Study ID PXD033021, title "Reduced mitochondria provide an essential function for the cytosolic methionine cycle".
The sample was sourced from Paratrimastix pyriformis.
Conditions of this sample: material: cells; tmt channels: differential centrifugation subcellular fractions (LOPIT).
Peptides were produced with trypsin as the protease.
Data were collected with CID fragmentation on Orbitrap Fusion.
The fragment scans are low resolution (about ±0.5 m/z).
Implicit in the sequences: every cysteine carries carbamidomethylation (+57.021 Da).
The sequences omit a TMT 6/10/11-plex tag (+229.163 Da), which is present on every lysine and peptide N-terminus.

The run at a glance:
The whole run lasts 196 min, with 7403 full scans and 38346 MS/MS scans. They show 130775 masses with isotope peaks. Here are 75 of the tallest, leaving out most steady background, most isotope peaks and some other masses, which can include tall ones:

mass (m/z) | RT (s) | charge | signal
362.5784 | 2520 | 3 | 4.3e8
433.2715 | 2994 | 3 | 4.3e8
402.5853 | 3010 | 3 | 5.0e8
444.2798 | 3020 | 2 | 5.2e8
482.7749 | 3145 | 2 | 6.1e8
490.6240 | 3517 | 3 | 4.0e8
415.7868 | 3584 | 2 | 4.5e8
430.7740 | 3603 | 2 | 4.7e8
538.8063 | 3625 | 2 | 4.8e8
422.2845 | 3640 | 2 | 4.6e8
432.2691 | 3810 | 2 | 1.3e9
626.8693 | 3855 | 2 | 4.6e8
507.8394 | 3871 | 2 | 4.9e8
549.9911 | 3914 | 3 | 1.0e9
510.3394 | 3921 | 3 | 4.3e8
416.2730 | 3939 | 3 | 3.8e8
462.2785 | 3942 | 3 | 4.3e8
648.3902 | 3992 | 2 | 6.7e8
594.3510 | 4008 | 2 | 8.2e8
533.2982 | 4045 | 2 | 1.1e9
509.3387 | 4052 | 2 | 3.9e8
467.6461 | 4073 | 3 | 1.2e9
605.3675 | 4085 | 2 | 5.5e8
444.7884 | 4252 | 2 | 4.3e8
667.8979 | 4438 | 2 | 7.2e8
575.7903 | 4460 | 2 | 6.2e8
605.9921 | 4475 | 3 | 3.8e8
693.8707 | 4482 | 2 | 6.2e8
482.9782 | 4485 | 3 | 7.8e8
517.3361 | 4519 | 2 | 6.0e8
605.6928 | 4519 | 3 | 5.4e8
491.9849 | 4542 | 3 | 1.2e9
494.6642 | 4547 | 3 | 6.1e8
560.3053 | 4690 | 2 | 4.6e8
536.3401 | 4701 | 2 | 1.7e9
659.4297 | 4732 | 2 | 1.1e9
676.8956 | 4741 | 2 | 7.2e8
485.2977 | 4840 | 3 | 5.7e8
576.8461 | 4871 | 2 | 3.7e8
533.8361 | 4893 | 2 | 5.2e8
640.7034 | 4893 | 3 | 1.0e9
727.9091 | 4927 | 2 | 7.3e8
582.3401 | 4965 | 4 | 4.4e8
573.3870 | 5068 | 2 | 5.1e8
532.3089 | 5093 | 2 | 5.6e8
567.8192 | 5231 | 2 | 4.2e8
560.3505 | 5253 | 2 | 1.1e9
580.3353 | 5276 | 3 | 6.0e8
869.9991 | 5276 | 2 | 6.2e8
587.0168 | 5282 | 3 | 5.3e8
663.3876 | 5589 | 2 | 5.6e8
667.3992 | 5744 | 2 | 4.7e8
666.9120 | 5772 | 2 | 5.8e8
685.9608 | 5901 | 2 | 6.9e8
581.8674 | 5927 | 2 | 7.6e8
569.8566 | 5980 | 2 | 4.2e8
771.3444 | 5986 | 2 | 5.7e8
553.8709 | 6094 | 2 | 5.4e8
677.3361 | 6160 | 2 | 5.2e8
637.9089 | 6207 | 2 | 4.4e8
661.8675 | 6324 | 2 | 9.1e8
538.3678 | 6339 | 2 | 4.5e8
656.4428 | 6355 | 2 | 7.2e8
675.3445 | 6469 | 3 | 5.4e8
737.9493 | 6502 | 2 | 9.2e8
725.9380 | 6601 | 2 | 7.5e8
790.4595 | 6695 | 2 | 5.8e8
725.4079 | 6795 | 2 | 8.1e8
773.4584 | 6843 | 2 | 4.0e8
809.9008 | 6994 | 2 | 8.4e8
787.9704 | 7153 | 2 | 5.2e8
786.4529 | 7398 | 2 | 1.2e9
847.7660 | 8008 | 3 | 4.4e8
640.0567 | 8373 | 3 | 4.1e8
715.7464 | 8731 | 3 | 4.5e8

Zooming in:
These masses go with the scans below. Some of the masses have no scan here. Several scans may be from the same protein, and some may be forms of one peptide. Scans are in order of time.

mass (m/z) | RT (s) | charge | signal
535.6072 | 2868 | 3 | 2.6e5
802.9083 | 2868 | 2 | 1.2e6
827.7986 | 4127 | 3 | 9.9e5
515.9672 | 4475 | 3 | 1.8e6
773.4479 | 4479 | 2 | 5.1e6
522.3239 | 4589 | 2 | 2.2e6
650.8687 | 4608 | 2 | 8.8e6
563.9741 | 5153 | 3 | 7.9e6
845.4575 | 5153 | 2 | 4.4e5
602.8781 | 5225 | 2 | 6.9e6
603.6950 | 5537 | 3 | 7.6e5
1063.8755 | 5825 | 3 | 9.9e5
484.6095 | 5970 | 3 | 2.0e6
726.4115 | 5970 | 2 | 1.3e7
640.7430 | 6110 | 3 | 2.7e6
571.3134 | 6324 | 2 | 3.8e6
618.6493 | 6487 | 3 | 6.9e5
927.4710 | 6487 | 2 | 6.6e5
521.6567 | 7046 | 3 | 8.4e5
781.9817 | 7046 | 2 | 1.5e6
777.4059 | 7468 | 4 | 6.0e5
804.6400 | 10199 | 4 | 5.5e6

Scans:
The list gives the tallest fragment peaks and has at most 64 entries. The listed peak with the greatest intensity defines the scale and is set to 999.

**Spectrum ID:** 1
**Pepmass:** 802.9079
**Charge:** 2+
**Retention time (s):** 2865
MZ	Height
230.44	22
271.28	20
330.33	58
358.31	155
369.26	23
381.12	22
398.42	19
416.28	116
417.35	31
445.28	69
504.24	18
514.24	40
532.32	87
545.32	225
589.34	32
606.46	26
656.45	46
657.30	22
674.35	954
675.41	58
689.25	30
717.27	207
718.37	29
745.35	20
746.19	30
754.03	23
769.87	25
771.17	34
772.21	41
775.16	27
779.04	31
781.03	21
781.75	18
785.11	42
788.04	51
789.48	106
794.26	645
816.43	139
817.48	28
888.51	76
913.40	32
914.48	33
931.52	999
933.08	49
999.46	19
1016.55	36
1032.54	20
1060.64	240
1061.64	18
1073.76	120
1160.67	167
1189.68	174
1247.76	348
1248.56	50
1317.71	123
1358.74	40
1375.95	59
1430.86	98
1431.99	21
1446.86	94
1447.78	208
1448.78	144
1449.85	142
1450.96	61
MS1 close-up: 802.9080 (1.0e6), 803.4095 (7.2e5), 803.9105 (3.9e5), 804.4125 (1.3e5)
Labelled peaks: 416.28 -> y3+ +QIR, 545.32 -> y4+ +E, 674.35 -> y5+ +E, 789.48 -> y6+ +D, 888.51 -> y7+ +V, 1016.55 -> y8+ +Q, 1073.76 -> y9+ +G, 1160.67 -> y10+ +S, 1247.76 -> y11+ +S, 358.31 -> b1+ +Q, 445.28 -> b2+ +S, 532.32 -> b3+ +S, 589.34 -> b4+ +G, 717.27 -> b5+ +Q, 816.43 -> b6+ +V, 931.52 -> b7+ +D, 1060.64 -> b8+ +E, 1189.68 -> b9+ +E, 1317.71 -> b10+ +Q, 1430.86 -> b11+ +I, 271.28 -> y2-NH3+, 398.42 -> y3-H2O+, 656.45 -> y5-H2O+, 999.46 -> y8-NH3+, 514.24 -> b3-H2O+, 913.40 -> b7-H2O+, 914.48 -> b7-NH3+, 330.33 -> a1+, 504.24 -> a3+, 794.26 -> precursor-H2O++, 675.41 -> y5+ isotope, 718.37 -> b5+ isotope, 817.48 -> b6+ isotope, 1061.64 -> b8+ isotope, 1248.56 -> y11+ isotope, 1431.99 -> b11+ isotope
Ranking: {"QSSGQVDEEQIR": "99%"}

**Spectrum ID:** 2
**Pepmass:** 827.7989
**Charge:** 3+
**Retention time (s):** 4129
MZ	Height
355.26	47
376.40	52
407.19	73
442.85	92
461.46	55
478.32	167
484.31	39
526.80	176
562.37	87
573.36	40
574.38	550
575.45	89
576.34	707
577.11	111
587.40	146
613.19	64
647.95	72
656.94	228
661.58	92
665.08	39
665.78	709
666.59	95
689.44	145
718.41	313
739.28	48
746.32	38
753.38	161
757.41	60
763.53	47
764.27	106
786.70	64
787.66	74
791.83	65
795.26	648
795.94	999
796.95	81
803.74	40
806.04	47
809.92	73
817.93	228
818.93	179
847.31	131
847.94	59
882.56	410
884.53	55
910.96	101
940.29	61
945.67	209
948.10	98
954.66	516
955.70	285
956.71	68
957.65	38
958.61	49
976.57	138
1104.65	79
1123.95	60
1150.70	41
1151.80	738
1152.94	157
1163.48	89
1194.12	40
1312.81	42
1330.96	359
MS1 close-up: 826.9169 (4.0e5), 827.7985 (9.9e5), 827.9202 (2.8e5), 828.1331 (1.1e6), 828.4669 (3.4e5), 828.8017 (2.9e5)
Labelled peaks: 376.40 -> y1+ +K, 574.38 -> y3+ +PT, 661.58 -> y4+ +S, 718.41 -> y5+ +G, 847.31 -> y6+ +E, 976.57 -> y7+ +E, 1104.65 -> y8+ +Q, 1330.96 -> y10+ +PE, 665.78 -> y10++, 764.27 -> y12++ +PV, 948.10 -> y16++, 587.40 -> b1+ +K, 884.53 -> b4+ +PEA, 442.85 -> b4++, 478.32 -> b5++ +A, 526.80 -> b6++ +P, 1151.80 -> b7+ +V, 576.34 -> b7++, 689.44 -> b9++ +PE, 753.38 -> b10++ +Q, 817.93 -> b11++ +E, 882.56 -> b12++ +E, 910.96 -> b13++ +G, 954.66 -> b14++ +S, 958.61 -> y7-H2O+, 656.94 -> y10-H2O++, 945.67 -> b14-H2O++, 575.45 -> y3+ isotope, 1152.94 -> b7+ isotope
Ranking: {"KPEAAPVPEQEEGSPTK": "99%"}

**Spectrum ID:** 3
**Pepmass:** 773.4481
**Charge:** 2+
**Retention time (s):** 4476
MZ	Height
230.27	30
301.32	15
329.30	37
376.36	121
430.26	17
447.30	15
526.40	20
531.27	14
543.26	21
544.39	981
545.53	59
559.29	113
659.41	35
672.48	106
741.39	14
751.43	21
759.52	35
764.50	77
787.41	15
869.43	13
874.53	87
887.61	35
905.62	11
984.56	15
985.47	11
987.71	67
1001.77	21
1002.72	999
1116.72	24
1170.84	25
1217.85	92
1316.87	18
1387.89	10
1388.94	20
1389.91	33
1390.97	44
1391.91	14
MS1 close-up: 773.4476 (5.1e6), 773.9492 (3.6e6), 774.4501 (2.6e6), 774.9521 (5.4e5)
Labelled peaks: 376.36 -> y1+ +K, 544.39 -> y3+ +PA, 659.41 -> y4+ +D, 874.53 -> y6+ +SQ, 987.71 -> y7+ +I, 1116.72 -> y8+ +E, 1217.85 -> y9+ +T, 329.30 -> b1+ +V, 559.29 -> b3+ +TE, 672.48 -> b4+ +I, 759.52 -> b5+ +S, 887.61 -> b6+ +Q, 1002.72 -> b7+ +D, 1170.84 -> b9+ +PA, 526.40 -> y3-H2O+, 984.56 -> b7-H2O+, 301.32 -> a1+, 764.50 -> precursor-H2O++, 545.53 -> y3+ isotope, 985.47 -> b7-H2O+ isotope
Ranking: {"VTEISQDPAK": "99%"}

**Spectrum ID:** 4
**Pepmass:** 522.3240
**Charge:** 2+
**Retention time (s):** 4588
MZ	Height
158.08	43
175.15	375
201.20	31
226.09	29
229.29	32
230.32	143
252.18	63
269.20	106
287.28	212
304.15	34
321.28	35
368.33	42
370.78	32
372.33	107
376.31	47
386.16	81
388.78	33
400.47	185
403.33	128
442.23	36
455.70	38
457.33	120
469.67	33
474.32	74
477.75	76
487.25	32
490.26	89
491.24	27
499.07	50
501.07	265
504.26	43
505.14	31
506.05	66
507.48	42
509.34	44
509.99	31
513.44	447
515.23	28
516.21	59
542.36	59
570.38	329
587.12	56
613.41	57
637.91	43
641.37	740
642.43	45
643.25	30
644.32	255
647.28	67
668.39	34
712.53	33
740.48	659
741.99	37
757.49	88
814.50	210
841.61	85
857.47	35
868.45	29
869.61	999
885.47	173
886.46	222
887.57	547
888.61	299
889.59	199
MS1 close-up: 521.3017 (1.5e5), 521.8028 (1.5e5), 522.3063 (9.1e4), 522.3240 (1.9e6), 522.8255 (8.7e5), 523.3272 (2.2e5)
Labelled peaks: 175.15 -> y1+ +R, 304.15 -> y2+ +E, 403.33 -> y3+ +V, 474.32 -> y4+ +A, 644.32 -> y6+ +GL, 757.49 -> y7+ +L, 287.28 -> b1+ +G, 400.47 -> b2+ +L, 457.33 -> b3+ +G, 570.38 -> b4+ +L, 641.37 -> b5+ +A, 740.48 -> b6+ +V, 869.61 -> b7+ +E, 158.08 -> y1-NH3+, 386.16 -> y3-NH3+, 372.33 -> a2+, 613.41 -> a5+, 712.53 -> a6+, 841.61 -> a7+, 513.44 -> precursor-H2O++, 642.43 -> b5+ isotope
Ranking: {"GLGLAVER": "99%"}

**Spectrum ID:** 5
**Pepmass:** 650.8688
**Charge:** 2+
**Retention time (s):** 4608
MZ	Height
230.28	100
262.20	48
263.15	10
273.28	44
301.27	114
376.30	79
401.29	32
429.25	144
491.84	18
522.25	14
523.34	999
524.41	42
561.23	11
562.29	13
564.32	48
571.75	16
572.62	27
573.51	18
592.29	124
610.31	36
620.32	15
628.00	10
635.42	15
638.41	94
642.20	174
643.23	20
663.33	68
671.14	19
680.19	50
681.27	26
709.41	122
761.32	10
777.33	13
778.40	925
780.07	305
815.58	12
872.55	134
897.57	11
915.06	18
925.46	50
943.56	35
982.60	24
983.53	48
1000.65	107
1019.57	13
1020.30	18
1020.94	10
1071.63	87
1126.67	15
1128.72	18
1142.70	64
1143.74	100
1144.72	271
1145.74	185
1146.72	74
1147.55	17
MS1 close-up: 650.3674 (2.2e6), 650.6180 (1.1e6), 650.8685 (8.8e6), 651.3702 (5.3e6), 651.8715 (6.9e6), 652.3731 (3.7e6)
Labelled peaks: 376.30 -> y1+ +K, 523.34 -> y2+ +F, 638.41 -> y3+ +D, 709.41 -> y4+ +A, 872.55 -> y5+ +Y, 1000.65 -> y6+ +Q, 301.27 -> b1+ +A, 429.25 -> b2+ +Q, 592.29 -> b3+ +Y, 663.33 -> b4+ +A, 778.40 -> b5+ +D, 925.46 -> b6+ +F, 982.60 -> y6-H2O+, 983.53 -> y6-NH3+, 273.28 -> a1+, 401.29 -> a2+, 564.32 -> a3+, 642.20 -> precursor-H2O++, 524.41 -> y2+ isotope
Ranking: {"AQYADFK": "99%"}

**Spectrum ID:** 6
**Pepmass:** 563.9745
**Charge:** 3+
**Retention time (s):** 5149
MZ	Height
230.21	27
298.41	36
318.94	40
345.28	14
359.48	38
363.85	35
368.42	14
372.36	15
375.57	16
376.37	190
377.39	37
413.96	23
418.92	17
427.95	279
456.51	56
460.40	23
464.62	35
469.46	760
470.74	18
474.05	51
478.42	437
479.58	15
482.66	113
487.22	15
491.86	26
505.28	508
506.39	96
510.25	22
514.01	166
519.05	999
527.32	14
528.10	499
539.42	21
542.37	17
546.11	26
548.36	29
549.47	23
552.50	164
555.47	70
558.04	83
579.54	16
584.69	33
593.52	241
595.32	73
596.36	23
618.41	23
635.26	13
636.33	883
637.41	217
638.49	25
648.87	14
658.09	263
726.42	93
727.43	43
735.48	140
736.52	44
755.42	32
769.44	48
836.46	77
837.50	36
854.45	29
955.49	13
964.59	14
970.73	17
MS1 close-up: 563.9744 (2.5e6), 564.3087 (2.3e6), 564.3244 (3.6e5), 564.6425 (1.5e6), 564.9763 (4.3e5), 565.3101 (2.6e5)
Labelled peaks: 376.37 -> y1+ +K, 505.28 -> y2+ +E, 636.33 -> y3+ +M, 735.48 -> y4+ +V, 964.59 -> y6+ +QT, 482.66 -> y6++, 548.36 -> y7++ +M, 595.32 -> b3+ +DHL, 726.42 -> b4+ +M, 363.85 -> b4++, 854.45 -> b5+ +Q, 427.95 -> b5++, 955.49 -> b6+ +T, 478.42 -> b6++, 528.10 -> b7++ +V, 593.52 -> b8++ +M, 658.09 -> b9++ +E, 618.41 -> y3-H2O+, 469.46 -> b6-H2O++, 519.05 -> b7-H2O++, 558.04 -> precursor-H2O+++, 377.39 -> y1+ isotope, 506.39 -> y2+ isotope, 596.36 -> b3+ isotope, 637.41 -> y3+ isotope, 727.43 -> b4+ isotope, 736.52 -> y4+ isotope
Ranking: {"DHLMQTVMEK": "99%"}

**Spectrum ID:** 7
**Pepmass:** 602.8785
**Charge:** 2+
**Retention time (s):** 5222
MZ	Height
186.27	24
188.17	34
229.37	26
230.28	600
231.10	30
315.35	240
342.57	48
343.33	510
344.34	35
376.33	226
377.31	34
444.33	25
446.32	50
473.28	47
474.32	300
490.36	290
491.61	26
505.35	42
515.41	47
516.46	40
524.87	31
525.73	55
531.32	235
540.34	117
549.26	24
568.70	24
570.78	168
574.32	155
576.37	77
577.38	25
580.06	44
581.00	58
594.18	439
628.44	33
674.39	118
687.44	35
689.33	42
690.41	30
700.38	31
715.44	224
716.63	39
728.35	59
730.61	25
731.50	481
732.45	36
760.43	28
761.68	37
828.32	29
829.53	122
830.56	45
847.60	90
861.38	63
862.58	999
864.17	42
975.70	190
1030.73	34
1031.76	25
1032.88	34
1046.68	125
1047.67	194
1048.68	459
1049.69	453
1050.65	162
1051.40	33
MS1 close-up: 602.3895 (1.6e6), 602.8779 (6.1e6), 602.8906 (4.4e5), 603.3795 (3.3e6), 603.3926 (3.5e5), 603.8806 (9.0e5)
Labelled peaks: 376.33 -> y1+ +K, 490.36 -> y2+ +N, 674.39 -> y4+ +AI, 731.50 -> y5+ +G, 862.58 -> y6+ +M, 343.33 -> b1+ +I, 474.32 -> b2+ +M, 531.32 -> b3+ +G, 715.44 -> b5+ +AI, 829.53 -> b6+ +N, 473.28 -> y2-NH3+, 315.35 -> a1+, 446.32 -> a2+, 574.32 -> a4+, 687.44 -> a5+, 594.18 -> precursor-H2O++, 377.31 -> y1+ isotope, 716.63 -> b5+ isotope, 732.45 -> y5+ isotope, 830.56 -> b6+ isotope
Ranking: {"IMGAINK": "60%", "anything else": "40%"}

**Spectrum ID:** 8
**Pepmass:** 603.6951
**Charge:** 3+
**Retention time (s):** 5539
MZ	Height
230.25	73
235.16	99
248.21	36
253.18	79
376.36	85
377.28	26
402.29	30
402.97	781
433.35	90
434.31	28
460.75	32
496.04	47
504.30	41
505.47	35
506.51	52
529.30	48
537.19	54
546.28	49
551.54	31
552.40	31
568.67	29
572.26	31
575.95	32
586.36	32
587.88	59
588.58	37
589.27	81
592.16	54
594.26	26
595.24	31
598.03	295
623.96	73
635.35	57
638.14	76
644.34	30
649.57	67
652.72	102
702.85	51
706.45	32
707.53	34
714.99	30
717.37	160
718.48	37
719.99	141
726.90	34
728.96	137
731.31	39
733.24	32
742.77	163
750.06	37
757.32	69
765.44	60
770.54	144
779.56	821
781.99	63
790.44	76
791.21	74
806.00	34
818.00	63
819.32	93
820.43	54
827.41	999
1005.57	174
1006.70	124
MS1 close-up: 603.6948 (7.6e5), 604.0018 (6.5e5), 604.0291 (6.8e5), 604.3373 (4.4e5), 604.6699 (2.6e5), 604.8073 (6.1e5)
Labelled peaks: 376.36 -> y1+ +K, 402.97 -> y3++ +AK, 496.04 -> y5++ +AD, 587.88 -> y7++ +AL, 652.72 -> y8++ +E, 635.35 -> b3+ +FEE, 706.45 -> b4+ +A, 819.32 -> b5+ +L, 1005.57 -> b7+ +AD, 717.37 -> b9++ or y9++, 598.03 -> precursor-H2O+++, 820.43 -> b5+ isotope, 1006.70 -> b7+ isotope
Ranking: {"FEEALADAKK": "99%"}

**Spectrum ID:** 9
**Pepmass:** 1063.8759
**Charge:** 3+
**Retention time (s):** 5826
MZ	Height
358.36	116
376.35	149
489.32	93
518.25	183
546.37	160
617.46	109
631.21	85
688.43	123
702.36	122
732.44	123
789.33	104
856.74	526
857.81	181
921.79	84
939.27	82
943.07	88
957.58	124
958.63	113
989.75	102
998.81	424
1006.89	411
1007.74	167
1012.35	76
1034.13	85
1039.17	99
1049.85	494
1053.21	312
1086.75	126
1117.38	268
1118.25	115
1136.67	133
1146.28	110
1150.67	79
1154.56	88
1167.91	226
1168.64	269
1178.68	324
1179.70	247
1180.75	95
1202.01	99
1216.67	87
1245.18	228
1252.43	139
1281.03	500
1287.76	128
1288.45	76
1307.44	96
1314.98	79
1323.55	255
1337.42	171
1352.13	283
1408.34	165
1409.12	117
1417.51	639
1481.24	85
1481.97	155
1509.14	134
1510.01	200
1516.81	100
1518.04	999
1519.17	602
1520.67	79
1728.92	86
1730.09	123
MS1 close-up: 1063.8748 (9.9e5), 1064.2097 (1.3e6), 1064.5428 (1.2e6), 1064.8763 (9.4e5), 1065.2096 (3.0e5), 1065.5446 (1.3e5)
Labelled peaks: 376.35 -> y1+ +K, 489.32 -> y2+ +L, 546.37 -> y3+ +G, 617.46 -> y4+ +A, 688.43 -> y5+ +A, 856.74 -> y7+ +PA, 957.58 -> y8+ +T, 1086.75 -> y9+ +E, 1314.98 -> y11+ +VE, 1006.89 -> y17++, 358.36 -> b1+ +Q, 518.25 -> b2+ +C, 702.36 -> b4+ +IA, 1049.85 -> b7+ +SME, 1178.68 -> b8+ +E, 1117.38 -> b17++, 1167.91 -> b18++ +T, 1150.67 -> a8+, 857.81 -> y7+ isotope, 1179.70 -> b8+ isotope
Ranking: {"QCIASMEEQRPGMQVEETPAAAGLK": "99%"}

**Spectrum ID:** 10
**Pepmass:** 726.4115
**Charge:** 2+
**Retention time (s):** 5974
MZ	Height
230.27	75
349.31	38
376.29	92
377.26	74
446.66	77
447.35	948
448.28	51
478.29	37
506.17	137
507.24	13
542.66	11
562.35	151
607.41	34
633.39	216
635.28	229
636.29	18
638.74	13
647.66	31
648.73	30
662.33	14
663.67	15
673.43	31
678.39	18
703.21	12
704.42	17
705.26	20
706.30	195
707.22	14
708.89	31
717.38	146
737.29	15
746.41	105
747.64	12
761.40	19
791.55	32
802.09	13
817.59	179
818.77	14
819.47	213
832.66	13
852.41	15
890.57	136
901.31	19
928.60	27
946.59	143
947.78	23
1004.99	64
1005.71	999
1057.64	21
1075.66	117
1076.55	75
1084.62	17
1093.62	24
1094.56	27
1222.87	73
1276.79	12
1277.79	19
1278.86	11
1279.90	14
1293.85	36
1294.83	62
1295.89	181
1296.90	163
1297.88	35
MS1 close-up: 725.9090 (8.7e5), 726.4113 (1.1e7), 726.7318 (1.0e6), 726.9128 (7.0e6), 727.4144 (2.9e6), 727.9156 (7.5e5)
Against scan 8, this peptide measures about 357.26 Da lighter. The peaks in common include scan 8's b3+, b4+, b5+, b7+ and y1+.
Labelled peaks: 376.29 -> y1+ +K, 447.35 -> y2+ +A, 562.35 -> y3+ +D, 633.39 -> y4+ +A, 746.41 -> y5+ +L, 817.59 -> y6+ +A, 946.59 -> y7+ +E, 1075.66 -> y8+ +E, 377.26 -> b1+ +F, 506.17 -> b2+ +E, 635.28 -> b3+ +E, 706.30 -> b4+ +A, 819.47 -> b5+ +L, 890.57 -> b6+ +A, 1005.71 -> b7+ +D, 1076.55 -> b8+ +A, 928.60 -> y7-H2O+, 1057.64 -> y8-H2O+, 349.31 -> a1+, 478.29 -> a2+, 607.41 -> a3+, 791.55 -> a5+, 717.38 -> precursor-H2O++, 448.28 -> y2+ isotope, 507.24 -> b2+ isotope, 636.29 -> b3+ isotope, 707.22 -> b4+ isotope, 818.77 -> y6+ isotope, 947.78 -> y7+ isotope
Ranking: {"FEEALADAK": "99%"}

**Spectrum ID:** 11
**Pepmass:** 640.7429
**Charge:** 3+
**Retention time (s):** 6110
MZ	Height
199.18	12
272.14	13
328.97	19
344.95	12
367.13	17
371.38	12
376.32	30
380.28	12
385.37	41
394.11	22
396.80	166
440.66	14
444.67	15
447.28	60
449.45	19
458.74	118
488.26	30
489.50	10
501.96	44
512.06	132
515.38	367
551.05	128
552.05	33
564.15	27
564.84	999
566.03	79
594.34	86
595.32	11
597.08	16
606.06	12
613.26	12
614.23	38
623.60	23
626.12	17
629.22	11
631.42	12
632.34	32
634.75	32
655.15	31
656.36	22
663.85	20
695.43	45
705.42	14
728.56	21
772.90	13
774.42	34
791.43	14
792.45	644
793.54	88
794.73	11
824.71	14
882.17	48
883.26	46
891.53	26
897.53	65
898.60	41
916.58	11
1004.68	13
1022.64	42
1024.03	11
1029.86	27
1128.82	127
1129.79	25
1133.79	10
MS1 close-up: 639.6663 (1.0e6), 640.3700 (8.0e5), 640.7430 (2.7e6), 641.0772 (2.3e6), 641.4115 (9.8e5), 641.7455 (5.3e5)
Labelled peaks: 376.32 -> y1+ +K, 447.28 -> y2+ +A, 594.34 -> y3+ +F, 695.43 -> y4+ +T, 792.45 -> y5+ +P, 396.80 -> y5++, 891.53 -> y6+ +V, 458.74 -> b4++, 515.38 -> b5++ +L, 1128.82 -> b6+ +V, 564.84 -> b6++, 663.85 -> b8++ +PT, 774.42 -> y5-H2O+, 728.56 -> b9-H2O++, 634.75 -> precursor-H2O+++, 595.32 -> y3+ isotope, 793.54 -> y5+ isotope, 1129.79 -> b6+ isotope
Ranking: {"KTVELVPTFAK": "99%"}

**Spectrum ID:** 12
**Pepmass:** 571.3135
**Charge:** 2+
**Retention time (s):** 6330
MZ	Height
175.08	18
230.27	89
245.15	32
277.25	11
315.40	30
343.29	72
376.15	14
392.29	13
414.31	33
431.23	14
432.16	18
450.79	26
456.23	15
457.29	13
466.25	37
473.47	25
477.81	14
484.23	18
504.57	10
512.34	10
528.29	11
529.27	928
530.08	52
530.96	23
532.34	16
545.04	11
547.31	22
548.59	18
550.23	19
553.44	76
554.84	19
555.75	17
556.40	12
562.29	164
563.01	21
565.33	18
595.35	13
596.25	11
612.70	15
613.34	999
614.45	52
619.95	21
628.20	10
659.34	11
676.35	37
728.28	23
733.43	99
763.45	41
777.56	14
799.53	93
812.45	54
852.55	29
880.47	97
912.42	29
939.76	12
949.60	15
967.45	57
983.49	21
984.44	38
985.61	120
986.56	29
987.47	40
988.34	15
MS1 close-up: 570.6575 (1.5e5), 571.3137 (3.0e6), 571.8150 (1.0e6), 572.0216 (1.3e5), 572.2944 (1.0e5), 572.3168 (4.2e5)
Labelled peaks: 466.25 -> y4+, 613.34 -> y5+ +F, 728.28 -> y6+ +D, 799.53 -> y7+ +A, 343.29 -> b1+ +L, 414.31 -> b2+ +A, 529.27 -> b3+ +D, 676.35 -> b4+ +F, 733.43 -> b5+ +G, 880.47 -> b6+ +F, 967.45 -> b7+ +S, 245.15 -> y2-NH3+, 315.40 -> a1+, 852.55 -> a6+, 562.29 -> precursor-H2O++, 530.08 -> b3+ isotope, 614.45 -> y5+ isotope
Ranking: {"LADFGFSR": "99%"}

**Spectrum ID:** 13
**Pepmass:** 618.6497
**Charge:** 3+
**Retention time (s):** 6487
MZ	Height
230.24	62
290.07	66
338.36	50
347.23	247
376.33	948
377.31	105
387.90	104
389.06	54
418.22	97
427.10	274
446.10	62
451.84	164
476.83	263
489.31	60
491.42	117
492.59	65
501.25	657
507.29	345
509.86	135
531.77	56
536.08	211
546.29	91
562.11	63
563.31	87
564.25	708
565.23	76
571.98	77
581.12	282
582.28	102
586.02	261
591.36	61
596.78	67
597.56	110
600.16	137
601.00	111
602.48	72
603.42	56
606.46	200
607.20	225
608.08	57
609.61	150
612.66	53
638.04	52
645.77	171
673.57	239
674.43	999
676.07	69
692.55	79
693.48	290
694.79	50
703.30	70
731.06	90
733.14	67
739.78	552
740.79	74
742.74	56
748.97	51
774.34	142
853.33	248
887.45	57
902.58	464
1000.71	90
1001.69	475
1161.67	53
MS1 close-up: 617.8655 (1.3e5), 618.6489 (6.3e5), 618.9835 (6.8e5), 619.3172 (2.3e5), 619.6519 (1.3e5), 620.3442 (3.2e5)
Labelled peaks: 376.33 -> y1+ +K, 507.29 -> y2+ +M, 564.25 -> y3+ +G, 693.48 -> y4+ +E, 347.23 -> y4++, 853.33 -> y5+ +C, 427.10 -> y5++, 476.83 -> y6++ +V, 703.30 -> b3+ +YYF, 774.34 -> b4+ +A, 387.90 -> b4++, 902.58 -> b5+ +Q, 451.84 -> b5++, 1001.69 -> b6+ +V, 501.25 -> b6++, 1161.67 -> b7+ +C, 581.12 -> b7++, 645.77 -> b8++ +E, 674.43 -> b9++ +G, 739.78 -> b10++ +M, 489.31 -> y2-H2O+, 546.29 -> y3-H2O+, 418.22 -> y5-H2O++, 531.77 -> y7-H2O++, 377.31 -> y1+ isotope, 565.23 -> y3+ isotope
Ranking: {"YYFAQVCEGMK": "99%"}

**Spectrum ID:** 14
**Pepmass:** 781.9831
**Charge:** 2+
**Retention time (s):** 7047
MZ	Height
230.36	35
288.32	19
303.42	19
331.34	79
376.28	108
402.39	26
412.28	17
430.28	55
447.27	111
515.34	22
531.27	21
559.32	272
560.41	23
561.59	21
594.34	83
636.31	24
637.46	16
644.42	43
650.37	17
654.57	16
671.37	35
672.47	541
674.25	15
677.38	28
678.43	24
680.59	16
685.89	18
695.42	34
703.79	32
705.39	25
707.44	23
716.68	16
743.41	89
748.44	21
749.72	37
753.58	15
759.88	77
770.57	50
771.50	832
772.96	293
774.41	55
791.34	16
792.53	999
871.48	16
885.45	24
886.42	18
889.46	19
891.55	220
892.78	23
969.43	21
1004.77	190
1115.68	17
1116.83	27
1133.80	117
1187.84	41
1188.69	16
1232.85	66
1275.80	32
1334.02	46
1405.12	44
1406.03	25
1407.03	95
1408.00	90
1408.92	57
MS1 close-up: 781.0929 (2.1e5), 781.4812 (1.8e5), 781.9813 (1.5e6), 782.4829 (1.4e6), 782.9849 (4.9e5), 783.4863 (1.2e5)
Against scan 11, this peptide measures about 357.26 Da lighter. Recurring here: scan 11's y1+, y2+, y3+, y4+, y5+ and y6+. Moved by the same mass: that scan's b6+ to 771.50 (b5+ here).
Labelled peaks: 376.28 -> y1+ +K, 447.27 -> y2+ +A, 594.34 -> y3+ +F, 695.42 -> y4+ +T, 792.53 -> y5+ +P, 891.55 -> y6+ +V, 1004.77 -> y7+ +L, 1133.80 -> y8+ +E, 1232.85 -> y9+ +V, 331.34 -> b1+ +T, 559.32 -> b3+ +VE, 672.47 -> b4+ +L, 771.50 -> b5+ +V, 969.43 -> b7+ +PT, 1187.84 -> b9+ +FA, 677.38 -> y4-H2O+, 774.41 -> y5-H2O+, 402.39 -> a2+, 531.27 -> a3+, 644.42 -> a4+, 743.41 -> a5+, 772.96 -> precursor-H2O++, 560.41 -> b3+ isotope, 1188.69 -> b9+ isotope
Ranking: {"TVELVPTFAK": "99%"}

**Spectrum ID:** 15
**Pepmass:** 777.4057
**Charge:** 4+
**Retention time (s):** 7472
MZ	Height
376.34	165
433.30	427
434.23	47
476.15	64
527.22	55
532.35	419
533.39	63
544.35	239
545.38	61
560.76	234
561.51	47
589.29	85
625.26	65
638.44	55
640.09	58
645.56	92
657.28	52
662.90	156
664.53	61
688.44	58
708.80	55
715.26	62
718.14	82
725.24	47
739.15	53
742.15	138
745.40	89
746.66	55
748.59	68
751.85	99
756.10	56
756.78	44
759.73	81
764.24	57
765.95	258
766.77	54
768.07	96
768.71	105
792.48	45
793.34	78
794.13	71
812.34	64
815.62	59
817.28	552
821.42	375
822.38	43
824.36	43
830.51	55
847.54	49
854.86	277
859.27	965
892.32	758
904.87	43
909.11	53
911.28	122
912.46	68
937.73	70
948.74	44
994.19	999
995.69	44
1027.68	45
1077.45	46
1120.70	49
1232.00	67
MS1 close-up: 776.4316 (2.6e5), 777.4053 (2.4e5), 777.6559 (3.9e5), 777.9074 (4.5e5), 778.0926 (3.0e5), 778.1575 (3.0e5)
Labelled peaks: 376.34 -> y1+ +K, 433.30 -> y2+ +G, 532.35 -> y3+ +V, 645.56 -> y4+ +I, 792.48 -> y5+ +F, 1120.70 -> y8+ +PCA, 560.76 -> y8++, 909.11 -> b14++, 994.19 -> b16++ +GI, 821.42 -> b20+++, 859.27 -> b21+++ +I, 892.32 -> b22+++ +V, 911.28 -> b23+++ +G, 434.23 -> y2+ isotope, 533.39 -> y3+ isotope
Ranking: {"GQVHADYFHAFGQEGIPCAFIVGK": "90%"}

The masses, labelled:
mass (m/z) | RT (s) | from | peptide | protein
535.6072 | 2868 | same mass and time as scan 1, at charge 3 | QSSGQVDEEQIR | Hsp70-Hsp90 organizing protein 2 (A0ABQ8U510)
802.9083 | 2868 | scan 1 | QSSGQVDEEQIR | Hsp70-Hsp90 organizing protein 2 (A0ABQ8U510)
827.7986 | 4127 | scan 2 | KPEAAPVPEQEEGSPTK | WD repeat protein (A0ABQ8UHM2)
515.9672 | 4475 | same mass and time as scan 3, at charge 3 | VTEISQDPAK | Hsp70-Hsp90 organizing protein 2 (A0ABQ8U510)
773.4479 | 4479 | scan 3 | VTEISQDPAK | Hsp70-Hsp90 organizing protein 2 (A0ABQ8U510)
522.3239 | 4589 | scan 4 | GLGLAVER | MAP/microtubule affinity-regulating kinase 3 (A0ABQ8UQG4)
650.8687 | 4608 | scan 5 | AQYADFK | Hsp70-Hsp90 organizing protein 2 (A0ABQ8U510)
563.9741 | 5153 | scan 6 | DHLMQTVMEK | Hsp70-Hsp90 organizing protein 2 (A0ABQ8U510)
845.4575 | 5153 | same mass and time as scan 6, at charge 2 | DHLMQTVMEK | Hsp70-Hsp90 organizing protein 2 (A0ABQ8U510)
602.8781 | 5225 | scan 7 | IMGAINK (uncertain) | Hsp70-Hsp90 organizing protein 2 (A0ABQ8U510), if the peptide is right
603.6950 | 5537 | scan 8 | FEEALADAKK | Hsp70-Hsp90 organizing protein 2 (A0ABQ8U510)
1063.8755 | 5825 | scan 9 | QCIASMEEQRPGMQVEETPAAAGLK | Hsp70-Hsp90 organizing protein 2 (A0ABQ8U510)
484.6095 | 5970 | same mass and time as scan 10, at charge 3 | FEEALADAK | Hsp70-Hsp90 organizing protein 2 (A0ABQ8U510)
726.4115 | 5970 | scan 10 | FEEALADAK | Hsp70-Hsp90 organizing protein 2 (A0ABQ8U510)
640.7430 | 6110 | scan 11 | KTVELVPTFAK | Hsp70-Hsp90 organizing protein 2 (A0ABQ8U510)
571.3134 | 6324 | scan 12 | LADFGFSR | MAP/microtubule affinity-regulating kinase 3 (A0ABQ8UQG4)
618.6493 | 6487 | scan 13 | YYFAQVCEGMK | MAP/microtubule affinity-regulating kinase 3 (A0ABQ8UQG4)
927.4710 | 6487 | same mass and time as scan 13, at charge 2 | YYFAQVCEGMK | MAP/microtubule affinity-regulating kinase 3 (A0ABQ8UQG4)
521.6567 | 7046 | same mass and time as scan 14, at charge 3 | TVELVPTFAK | Hsp70-Hsp90 organizing protein 2 (A0ABQ8U510)
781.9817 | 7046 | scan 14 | TVELVPTFAK | Hsp70-Hsp90 organizing protein 2 (A0ABQ8U510)
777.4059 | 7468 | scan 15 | GQVHADYFHAFGQEGIPCAFIVGK | Hsp70-Hsp90 organizing protein 2 (A0ABQ8U510)
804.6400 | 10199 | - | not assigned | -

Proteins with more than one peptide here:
- Scans 1, 3, 5, 6, 8, 9, 10, 11, 14 and 15: 10 peptides of Hsp70-Hsp90 organizing protein 2 (PAPYR_10873, A0ABQ8U510). These scans cover residues 54-73, 110-134, 247-270, 334-343, 523-529 and 701-722 of its 780 residues. Scan 7 may belong here too.
- Scans 4, 12 and 13: 3 peptides of MAP/microtubule affinity-regulating kinase 3 (PAPYR_3677, A0ABQ8UQG4). These scans cover residues 103-113, 140-147 and 373-380 of its 441 residues.